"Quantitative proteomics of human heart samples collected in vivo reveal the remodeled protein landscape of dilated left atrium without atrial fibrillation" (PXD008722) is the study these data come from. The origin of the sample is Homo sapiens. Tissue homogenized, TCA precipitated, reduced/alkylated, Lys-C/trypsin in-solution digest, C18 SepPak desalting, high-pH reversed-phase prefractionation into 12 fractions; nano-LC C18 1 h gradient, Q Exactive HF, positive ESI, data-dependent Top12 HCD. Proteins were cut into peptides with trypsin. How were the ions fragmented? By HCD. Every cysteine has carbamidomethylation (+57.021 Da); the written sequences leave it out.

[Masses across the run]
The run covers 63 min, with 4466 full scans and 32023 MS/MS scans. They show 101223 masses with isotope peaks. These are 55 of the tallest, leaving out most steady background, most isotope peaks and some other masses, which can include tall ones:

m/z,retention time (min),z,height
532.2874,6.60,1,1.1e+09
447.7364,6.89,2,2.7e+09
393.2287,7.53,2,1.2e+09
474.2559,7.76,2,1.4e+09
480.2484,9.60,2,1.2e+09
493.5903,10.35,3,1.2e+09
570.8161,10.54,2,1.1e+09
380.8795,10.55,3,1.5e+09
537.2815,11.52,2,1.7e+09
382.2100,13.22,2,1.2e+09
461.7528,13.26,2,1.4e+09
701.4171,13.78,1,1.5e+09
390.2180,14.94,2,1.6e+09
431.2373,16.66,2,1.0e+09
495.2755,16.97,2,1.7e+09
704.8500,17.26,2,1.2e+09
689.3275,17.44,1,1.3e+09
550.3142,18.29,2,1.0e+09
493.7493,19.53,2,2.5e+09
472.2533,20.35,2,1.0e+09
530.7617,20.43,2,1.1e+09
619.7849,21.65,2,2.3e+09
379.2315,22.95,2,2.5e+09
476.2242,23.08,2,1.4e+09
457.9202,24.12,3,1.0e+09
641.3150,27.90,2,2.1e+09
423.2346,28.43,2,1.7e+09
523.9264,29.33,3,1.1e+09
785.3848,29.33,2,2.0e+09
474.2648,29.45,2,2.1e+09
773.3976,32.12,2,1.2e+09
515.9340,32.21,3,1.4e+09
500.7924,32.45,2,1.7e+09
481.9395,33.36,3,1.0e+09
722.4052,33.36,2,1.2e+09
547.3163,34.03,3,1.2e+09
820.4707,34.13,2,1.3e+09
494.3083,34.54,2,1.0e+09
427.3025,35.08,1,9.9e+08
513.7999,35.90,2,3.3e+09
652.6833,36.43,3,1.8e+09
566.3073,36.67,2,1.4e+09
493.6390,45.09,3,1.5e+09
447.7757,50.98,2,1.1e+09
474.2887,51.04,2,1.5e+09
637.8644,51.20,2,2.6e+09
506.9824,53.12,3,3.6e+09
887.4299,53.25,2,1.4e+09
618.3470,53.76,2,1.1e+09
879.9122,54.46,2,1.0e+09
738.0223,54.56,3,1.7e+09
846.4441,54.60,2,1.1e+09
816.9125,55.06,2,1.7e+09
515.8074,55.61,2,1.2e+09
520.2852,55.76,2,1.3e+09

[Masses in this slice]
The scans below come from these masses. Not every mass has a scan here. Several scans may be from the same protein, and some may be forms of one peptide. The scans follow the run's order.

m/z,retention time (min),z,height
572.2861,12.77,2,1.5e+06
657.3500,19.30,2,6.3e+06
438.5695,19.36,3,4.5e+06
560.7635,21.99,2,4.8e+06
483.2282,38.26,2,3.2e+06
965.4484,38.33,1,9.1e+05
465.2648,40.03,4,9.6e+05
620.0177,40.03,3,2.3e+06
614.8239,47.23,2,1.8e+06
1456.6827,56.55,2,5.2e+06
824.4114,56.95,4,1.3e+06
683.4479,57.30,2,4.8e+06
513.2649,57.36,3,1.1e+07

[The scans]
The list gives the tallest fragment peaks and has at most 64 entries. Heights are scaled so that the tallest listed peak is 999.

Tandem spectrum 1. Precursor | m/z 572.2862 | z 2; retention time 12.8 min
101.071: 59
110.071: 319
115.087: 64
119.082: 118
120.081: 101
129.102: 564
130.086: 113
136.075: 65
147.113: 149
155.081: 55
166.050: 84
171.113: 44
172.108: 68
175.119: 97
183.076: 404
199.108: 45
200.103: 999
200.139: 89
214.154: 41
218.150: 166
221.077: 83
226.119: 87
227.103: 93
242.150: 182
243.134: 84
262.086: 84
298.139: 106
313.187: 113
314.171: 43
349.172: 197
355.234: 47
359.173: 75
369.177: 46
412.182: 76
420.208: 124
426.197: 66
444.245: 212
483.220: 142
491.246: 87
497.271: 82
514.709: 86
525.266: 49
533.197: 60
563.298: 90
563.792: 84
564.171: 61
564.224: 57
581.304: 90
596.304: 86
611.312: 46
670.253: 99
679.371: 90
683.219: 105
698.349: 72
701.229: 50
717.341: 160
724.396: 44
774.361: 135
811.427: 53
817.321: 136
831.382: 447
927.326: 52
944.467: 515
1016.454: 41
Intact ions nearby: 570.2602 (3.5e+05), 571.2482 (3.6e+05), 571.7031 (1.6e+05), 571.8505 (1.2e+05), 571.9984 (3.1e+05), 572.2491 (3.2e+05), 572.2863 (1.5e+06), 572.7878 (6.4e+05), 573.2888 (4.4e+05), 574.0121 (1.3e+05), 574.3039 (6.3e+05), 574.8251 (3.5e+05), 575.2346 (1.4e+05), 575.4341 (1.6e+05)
Labelled peaks: 200.103 = b2, 944.467 = y10, 831.382 = y9, 183.076 = b2-17, 349.172 = y3, 242.150 = int(QL), 717.341 = y7, 774.361 = y8, 420.208 = y4, 313.187 = b3, 298.139 = int(PEA), 227.103 = int(PE), 200.139 = int(AK), 491.246 = y5, 221.077 = y2, 497.271 = int(PEAAK), 359.173 = y7^2+, 172.108 = a2, 101.071 = imm. Q, 155.081 = int(GP), 369.177 = int(PEAA), 199.108 = int(PE-28), 171.113 = int(LG), 214.154 = int(QL-28)
Top hit: AQLGGPEAAKSD - 99%

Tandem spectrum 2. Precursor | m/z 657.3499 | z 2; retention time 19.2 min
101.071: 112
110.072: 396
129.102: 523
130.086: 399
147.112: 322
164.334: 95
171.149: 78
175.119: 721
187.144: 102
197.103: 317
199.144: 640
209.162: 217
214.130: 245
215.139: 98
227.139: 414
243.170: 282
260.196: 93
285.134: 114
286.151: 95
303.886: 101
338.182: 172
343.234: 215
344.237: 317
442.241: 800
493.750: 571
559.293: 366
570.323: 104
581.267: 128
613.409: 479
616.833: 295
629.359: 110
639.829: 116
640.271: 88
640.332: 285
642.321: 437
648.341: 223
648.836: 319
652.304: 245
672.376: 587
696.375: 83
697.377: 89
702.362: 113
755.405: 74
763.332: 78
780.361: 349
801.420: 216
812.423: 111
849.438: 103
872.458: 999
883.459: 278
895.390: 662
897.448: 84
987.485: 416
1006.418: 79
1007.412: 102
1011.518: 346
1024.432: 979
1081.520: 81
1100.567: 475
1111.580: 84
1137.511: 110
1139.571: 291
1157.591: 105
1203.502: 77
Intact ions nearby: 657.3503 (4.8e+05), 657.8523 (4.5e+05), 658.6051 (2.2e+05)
Labelled peaks: 872.458 = y8, 442.241 = b4, 175.119 = y1, 672.376 = y6, 1100.567 = y10, 642.321 = b6, 987.485 = y9, 559.293 = y5, 1011.518 = b10, 648.836 = p-17^2+, 197.103 = b2-17, 1139.571 = b11, 883.459 = b9, 214.130 = b2, 648.341 = p-18^2+, 801.420 = y7, 101.071 = imm. Q, 812.423 = b8, 286.151 = y2-17, 1111.580 = a11, 755.405 = b7
Top hit: GRLDAELGAQQR - 99%

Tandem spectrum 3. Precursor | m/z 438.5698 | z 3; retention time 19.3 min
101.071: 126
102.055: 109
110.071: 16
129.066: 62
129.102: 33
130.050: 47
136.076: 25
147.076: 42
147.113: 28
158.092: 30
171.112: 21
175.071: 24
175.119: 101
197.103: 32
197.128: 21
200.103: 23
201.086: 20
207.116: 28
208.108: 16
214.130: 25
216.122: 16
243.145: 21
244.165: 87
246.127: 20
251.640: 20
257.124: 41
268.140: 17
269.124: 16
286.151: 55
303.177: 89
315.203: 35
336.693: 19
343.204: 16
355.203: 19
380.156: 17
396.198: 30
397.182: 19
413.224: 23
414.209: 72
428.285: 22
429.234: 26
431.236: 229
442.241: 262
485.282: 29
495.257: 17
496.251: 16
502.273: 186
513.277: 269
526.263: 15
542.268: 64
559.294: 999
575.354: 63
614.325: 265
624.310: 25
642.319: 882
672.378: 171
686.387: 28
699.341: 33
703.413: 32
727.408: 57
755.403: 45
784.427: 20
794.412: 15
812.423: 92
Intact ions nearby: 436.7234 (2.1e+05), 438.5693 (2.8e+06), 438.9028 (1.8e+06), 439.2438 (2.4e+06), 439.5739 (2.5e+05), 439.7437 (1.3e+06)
The same neutral mass as scan 2, at another charge and at about the same time. Shared peaks include that scan's b2, b4, b6, b7, b8, y1, y5 and y6.
Labelled peaks: 559.294 = y5, 642.319 = b6, 513.277 = b5, 614.325 = a6, 442.241 = b4, 431.236 = y3, 502.273 = y4, 672.378 = y6, 101.071 = imm. Q, 102.055 = imm. E, 175.119 = y1, 812.423 = b8, 303.177 = y2, 414.209 = y3-17, 542.268 = y5-17, 129.066 = int(GA), 727.408 = a7, 286.151 = y2-17, 755.403 = b7, 257.124 = int(QQ), 197.103 = b2-17, 158.092 = y1-17, 485.282 = a5, 624.310 = b6-18, 214.130 = b2, 413.224 = y3-18, 200.103 = int(AQ), 171.112 = int(LG), 251.640 = y4^2+, 201.086 = int(AE), 784.427 = a8, 336.693 = y6^2+, 216.122 = y3^2+, 496.251 = b5-17, 794.412 = b8-18
Top hit: GRLDAELGAQQR - 99%
Apparently also in the isolation window: SSQFLAPK/2 at m/z 439.24, with 147.113 = y1, 175.071 = b2, 244.165 = y2, 315.203 = y3, 428.285 = y4, 575.354 = y5, 703.413 = y6

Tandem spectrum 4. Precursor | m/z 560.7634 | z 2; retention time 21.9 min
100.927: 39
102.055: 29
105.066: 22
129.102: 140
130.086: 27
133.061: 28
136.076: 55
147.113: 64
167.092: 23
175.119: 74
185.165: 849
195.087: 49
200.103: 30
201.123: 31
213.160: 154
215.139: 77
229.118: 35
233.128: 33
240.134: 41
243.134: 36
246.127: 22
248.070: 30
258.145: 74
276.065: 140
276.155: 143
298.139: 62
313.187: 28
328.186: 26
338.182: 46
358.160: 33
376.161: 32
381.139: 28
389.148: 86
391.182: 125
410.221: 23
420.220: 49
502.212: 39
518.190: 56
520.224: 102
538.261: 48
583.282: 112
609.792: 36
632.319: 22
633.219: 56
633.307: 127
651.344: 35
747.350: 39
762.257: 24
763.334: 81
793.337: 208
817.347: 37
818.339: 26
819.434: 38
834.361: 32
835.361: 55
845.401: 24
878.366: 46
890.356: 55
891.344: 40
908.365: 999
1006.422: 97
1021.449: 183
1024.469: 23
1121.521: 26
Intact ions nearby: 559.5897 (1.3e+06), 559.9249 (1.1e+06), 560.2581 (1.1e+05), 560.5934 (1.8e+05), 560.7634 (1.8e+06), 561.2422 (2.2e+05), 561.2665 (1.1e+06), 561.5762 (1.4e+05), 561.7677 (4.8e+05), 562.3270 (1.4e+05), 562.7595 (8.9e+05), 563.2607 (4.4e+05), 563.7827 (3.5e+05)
Labelled peaks: 908.365 = y7, 185.165 = a2, 793.337 = y6, 1021.449 = y8, 213.160 = b2, 276.155 = y2, 129.102 = y1-18, 276.065 = int(DC), 633.307 = y5, 391.182 = y3, 520.224 = y4, 389.148 = int(IDC), 215.139 = int(LE-28), 258.145 = y2-18, 147.113 = y1, 518.190 = int(DCLE), 890.356 = y7-18, 891.344 = y7-17, 502.212 = y4-18, 243.134 = int(LE), 229.118 = int(ID), 358.160 = int(LED), 201.123 = int(ID-28), 248.070 = int(DC-28), 102.055 = imm. E, 130.086 = y1-17, 328.186 = b3
Top hit: VIDCLEDEK - 99%

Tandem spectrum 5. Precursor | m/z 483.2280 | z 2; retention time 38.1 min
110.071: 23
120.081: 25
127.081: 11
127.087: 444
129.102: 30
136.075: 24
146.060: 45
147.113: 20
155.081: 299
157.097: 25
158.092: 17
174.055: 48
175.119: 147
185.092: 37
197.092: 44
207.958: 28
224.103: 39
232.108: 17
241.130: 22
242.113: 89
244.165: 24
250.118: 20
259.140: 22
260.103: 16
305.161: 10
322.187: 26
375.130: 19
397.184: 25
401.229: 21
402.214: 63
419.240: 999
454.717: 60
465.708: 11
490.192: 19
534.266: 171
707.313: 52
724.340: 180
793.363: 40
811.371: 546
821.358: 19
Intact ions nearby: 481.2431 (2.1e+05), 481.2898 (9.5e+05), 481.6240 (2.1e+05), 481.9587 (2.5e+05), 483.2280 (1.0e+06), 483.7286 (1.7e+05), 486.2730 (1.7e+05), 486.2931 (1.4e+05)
Labelled peaks: 419.240 = y3, 811.371 = y6, 127.087 = a2, 155.081 = b2, 724.340 = y5, 534.266 = y4, 175.119 = y1, 242.113 = b3, 402.214 = y3-17, 454.717 = y7^2+, 707.313 = y5-17, 793.363 = y6-18, 224.103 = b3-18, 185.092 = int(PS), 322.187 = y2, 120.081 = imm. F, 157.097 = int(PS-28), 397.184 = y6-18^2+, 401.229 = y3-18, 490.192 = int(PSW(kyn)D), 158.092 = y1-17, 305.161 = y2-17
Top hit: GPSW(kyn)DPFR - 90%

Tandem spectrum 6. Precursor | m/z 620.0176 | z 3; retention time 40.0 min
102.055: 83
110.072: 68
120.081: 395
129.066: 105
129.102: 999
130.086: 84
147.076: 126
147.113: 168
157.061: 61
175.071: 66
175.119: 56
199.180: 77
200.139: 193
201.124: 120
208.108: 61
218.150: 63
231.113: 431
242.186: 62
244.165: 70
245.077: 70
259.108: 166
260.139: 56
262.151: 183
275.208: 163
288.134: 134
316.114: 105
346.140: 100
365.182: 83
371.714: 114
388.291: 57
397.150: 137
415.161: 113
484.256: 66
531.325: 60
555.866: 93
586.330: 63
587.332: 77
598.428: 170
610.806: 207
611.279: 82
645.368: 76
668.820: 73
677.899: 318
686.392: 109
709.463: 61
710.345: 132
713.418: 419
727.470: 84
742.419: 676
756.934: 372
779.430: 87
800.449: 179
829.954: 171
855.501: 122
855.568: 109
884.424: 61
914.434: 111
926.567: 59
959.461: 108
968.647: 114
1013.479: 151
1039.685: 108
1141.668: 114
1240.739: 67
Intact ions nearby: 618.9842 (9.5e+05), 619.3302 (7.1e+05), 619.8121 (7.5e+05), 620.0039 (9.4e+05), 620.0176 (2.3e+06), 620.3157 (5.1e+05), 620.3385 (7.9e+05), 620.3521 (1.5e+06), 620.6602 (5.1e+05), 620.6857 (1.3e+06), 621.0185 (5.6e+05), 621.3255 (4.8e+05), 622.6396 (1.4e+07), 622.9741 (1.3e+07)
Labelled peaks: 742.419 = y7, 200.139 = b2, 829.954 = y15^2+, 855.501 = y8, 1141.668 = y11, 371.714 = y7^2+, 686.392 = y13^2+, 779.430 = y14^2+, 645.368 = y6, 1240.739 = y12, 531.325 = y5, 175.119 = y1
Top hit: AKTWMVGTKLPNSVLGR - 99%

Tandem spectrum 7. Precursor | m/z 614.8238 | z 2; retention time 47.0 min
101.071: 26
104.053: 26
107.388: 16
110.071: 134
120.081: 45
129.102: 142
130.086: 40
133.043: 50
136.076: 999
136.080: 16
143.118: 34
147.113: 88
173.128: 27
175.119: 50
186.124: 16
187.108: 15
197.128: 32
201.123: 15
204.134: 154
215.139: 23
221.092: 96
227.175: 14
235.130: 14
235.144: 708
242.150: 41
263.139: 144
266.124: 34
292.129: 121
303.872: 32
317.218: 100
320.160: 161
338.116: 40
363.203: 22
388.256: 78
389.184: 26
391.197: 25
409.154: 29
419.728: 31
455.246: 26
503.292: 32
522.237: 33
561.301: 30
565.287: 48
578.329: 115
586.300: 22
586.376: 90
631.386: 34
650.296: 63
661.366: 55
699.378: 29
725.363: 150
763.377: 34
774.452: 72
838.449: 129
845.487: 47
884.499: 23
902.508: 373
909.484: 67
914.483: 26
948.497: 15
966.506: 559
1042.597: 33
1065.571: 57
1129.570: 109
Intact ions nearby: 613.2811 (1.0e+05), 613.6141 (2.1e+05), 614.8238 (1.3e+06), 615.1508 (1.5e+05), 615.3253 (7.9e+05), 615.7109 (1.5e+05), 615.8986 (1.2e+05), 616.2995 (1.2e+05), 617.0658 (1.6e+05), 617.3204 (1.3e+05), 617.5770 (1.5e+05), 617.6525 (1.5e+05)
Labelled peaks: 136.076 = imm. Y, 235.144 = a2, 966.506 = y9, 902.508 = y9-64, 320.160 = b3, 204.134 = y2, 725.363 = y6, 263.139 = b2, 129.102 = y1-18, 838.449 = y7, 292.129 = int(YGA), 578.329 = y5, 1129.570 = y10, 317.218 = y3, 221.092 = int(YG), 147.113 = y1, 388.256 = y4, 774.452 = y7-64, 909.484 = y8, 1065.571 = y10-64, 661.366 = y6-64, 565.287 = y10^2+, 845.487 = y8-64, 242.150 = int(GAL), 130.086 = y1-17, 338.116 = int(M(ox)W(kyn)), 522.237 = int(ALM(ox)W(kyn)), 419.728 = y7^2+, 561.301 = y5-17, 409.154 = int(M(ox)W(kyn)A), 455.246 = y8^2+, 104.053 = imm. M, 389.184 = int(GALM(ox)), 391.197 = b4, 363.203 = a4, 186.124 = y2-18, 187.108 = y2-17
Top hit: VYGALM(ox)W(kyn)ALGK - 90%

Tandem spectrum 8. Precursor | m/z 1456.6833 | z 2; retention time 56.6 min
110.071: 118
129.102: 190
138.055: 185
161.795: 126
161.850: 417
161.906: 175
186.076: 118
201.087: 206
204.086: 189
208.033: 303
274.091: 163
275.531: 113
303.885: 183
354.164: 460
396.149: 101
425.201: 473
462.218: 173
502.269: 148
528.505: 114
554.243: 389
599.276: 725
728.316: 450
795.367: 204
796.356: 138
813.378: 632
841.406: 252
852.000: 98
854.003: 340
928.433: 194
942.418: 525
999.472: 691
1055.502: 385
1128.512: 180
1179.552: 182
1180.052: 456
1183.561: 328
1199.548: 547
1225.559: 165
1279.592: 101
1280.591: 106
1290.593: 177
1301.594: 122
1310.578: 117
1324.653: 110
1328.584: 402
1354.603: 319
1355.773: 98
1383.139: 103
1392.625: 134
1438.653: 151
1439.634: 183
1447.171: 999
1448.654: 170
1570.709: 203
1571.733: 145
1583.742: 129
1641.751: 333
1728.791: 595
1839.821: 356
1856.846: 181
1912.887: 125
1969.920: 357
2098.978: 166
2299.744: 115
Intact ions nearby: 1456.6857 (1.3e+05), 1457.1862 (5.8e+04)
Labelled peaks: 599.276 = y5, 999.472 = y9, 1199.548 = y11, 728.316 = y6, 1328.584 = y12, 1641.751 = y15, 841.406 = y7, 1570.709 = y14, 928.433 = y8, 129.102 = y1-18, 1439.634 = y13-18, 1128.512 = y10, 1290.593 = b23^2+, 462.218 = y4, 110.071 = imm. H, 1310.578 = y12-18, 396.149 = int(EHE)
Top hit: QVEQ(deam)EKSELQAALEEAEASLEHEEGK - 45% or QVEQEKSELQ(deam)AALEEAEASLEHEEGK - 35% or Q(deam)VEQEKSELQAALEEAEASLEHEEGK - 5%

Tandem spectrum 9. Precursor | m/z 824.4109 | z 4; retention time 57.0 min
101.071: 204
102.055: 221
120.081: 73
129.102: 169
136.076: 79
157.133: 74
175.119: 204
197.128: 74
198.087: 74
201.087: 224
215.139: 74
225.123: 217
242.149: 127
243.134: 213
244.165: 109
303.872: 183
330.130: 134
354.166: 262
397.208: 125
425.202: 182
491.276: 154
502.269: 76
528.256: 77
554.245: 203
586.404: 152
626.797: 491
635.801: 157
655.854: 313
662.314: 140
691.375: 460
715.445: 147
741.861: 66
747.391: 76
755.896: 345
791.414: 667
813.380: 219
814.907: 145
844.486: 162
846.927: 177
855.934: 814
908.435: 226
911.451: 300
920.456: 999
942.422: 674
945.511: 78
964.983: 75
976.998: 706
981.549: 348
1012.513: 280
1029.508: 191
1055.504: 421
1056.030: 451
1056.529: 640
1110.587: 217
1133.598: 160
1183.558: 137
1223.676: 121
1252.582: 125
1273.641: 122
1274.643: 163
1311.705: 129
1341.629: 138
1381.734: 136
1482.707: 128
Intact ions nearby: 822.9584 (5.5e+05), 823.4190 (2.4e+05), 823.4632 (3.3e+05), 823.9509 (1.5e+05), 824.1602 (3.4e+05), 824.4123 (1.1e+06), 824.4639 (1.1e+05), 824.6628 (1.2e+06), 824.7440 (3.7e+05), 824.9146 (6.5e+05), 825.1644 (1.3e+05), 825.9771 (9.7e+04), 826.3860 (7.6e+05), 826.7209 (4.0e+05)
Labelled peaks: 920.456 = y16^2+, 855.934 = y15^2+, 976.998 = y17^2+, 791.414 = y14^2+, 691.375 = y12^2+, 981.549 = y8, 755.896 = y13^2+, 655.854 = y11^2+, 911.451 = y16-18^2+, 1012.513 = y18^2+, 201.087 = int(EA), 102.055 = imm. E, 225.123 = int(EL-18), 1110.587 = y9, 243.134 = int(EL), 101.071 = a1, 175.119 = y1, 846.927 = y15-18^2+, 844.486 = y7, 491.276 = y8^2+, 586.404 = y5, 715.445 = y6, 1381.734 = y12, 330.130 = int(EEA), 242.149 = int(LQ), 1223.676 = y10, 215.139 = int(EL-28)
Top hit: QVEQ(deam)EKSELQAALEEAEASLEHEEGKILR - 35% or Q(deam)VEQEKSELQAALEEAEASLEHEEGKILR - 30% or QVEQEKSELQ(deam)AALEEAEASLEHEEGKILR - 20%

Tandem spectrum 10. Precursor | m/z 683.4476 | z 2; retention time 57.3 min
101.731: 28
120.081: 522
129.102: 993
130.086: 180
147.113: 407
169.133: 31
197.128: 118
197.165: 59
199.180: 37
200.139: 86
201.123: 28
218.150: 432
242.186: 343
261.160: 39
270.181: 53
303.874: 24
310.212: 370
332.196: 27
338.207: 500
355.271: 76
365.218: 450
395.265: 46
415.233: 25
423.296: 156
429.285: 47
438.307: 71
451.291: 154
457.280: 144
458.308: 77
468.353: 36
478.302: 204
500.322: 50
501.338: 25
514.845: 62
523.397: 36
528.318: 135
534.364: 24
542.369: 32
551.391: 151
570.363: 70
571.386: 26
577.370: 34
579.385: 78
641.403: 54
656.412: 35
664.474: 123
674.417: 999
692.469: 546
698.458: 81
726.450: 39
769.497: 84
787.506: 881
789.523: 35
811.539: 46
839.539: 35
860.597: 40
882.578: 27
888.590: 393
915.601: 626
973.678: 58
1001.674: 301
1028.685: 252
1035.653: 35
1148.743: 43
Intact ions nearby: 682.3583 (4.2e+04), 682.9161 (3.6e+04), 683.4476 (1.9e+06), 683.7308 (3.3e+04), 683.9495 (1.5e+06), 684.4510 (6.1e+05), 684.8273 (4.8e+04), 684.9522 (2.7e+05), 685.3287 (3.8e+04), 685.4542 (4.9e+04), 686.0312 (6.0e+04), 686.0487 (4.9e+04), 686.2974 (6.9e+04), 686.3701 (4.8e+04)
Labelled peaks: 674.417 = y6, 129.102 = y1-18, 787.506 = y7, 915.601 = y8, 692.469 = b6, 120.081 = imm. F, 338.207 = b3, 365.218 = y3, 218.150 = y2, 147.113 = y1, 888.590 = b8, 310.212 = a3, 242.186 = int(LK), 1001.674 = b9, 1028.685 = y9, 478.302 = y4, 130.086 = y1-17, 423.296 = a4, 451.291 = b4, 551.391 = a5, 457.280 = int(PVIF), 528.318 = int(PVIFA), 664.474 = a6, 197.128 = a2, 200.139 = y2-18, 579.385 = b5, 458.308 = y8^2+, 355.271 = int(ILK), 438.307 = int(KLPV), 514.845 = y9^2+, 973.678 = a9, 395.265 = b7^2+, 1148.743 = b10, 860.597 = a8, 261.160 = int(IF), 468.353 = int(LILK), 789.523 = b7, 577.370 = y5, 201.123 = y2-17, 332.196 = int(IFA), 571.386 = y10^2+, 501.338 = b9^2+
Top hit: (pyro)-QLILKLPVIFAK - 99%

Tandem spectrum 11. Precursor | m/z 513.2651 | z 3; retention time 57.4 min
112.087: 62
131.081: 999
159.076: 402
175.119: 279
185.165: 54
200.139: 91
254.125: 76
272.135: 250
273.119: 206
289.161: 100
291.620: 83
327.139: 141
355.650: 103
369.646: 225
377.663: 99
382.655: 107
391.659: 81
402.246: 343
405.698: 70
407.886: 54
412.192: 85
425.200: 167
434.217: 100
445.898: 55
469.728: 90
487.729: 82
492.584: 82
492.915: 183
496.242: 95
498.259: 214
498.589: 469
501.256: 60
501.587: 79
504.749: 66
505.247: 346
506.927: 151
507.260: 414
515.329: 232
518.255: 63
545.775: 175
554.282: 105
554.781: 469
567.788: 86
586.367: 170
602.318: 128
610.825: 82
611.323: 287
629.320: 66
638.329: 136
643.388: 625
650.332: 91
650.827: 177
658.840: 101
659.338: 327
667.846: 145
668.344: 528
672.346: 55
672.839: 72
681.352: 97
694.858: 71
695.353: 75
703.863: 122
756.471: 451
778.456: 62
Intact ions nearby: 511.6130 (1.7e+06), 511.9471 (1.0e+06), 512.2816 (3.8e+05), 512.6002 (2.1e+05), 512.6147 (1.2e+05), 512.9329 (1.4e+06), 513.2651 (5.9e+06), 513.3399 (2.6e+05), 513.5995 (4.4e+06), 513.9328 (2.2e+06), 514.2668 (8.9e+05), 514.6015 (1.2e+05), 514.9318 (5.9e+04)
Labelled peaks: none made
Top hit: no confident match

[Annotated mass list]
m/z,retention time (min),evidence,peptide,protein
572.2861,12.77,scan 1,AQLGGPEAAKSD,HSPB1
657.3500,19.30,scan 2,GRLDAELGAQQR,SYNM
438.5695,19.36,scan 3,GRLDAELGAQQR,SYNM
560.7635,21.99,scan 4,VIDCLEDEK,SYNM
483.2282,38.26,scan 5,GPSW(kyn)DPFR,HSPB1
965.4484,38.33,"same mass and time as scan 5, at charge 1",GPSW(kyn)DPFR,HSPB1
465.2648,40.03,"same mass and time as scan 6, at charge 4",AKTWMVGTKLPNSVLGR,EHD2
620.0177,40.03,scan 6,AKTWMVGTKLPNSVLGR,EHD2
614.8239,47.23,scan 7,VYGALM(ox)W(kyn)ALGK,EHD2
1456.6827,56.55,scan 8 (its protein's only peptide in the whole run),QVEQ(deam)EKSELQAALEEAEASLEHEEGK (uncertain),MYH1 (rests on one peptide)
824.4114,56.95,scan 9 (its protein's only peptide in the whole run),QVEQ(deam)EKSELQAALEEAEASLEHEEGKILR (uncertain),MYH1 (rests on one peptide)
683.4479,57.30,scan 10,(pyro)-QLILKLPVIFAK,EHD2
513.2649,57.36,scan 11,unknown,-

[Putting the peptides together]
- Scans 1 and 5: 2 peptides of Heat shock protein beta-1 (HSPB1, P04792). These scans cover residues 13-20 and 189-200 of its 205 residues.
- Scans 2, 3 and 4: 2 peptides of Synemin (SYNM, O15061). These scans cover residues 107-118 and 272-280 of its 1565 residues.
- Scans 6, 7 and 10: 3 peptides of EH domain-containing protein 2 (EHD2, Q9NZN4). These scans cover residues 232-242, 330-341 and 472-488 of its 543 residues.
- Scans 8 and 9: 2 peptides of Myosin-1 (MYH1, P12882). These scans cover residues 1536-1564 of its 1939 residues.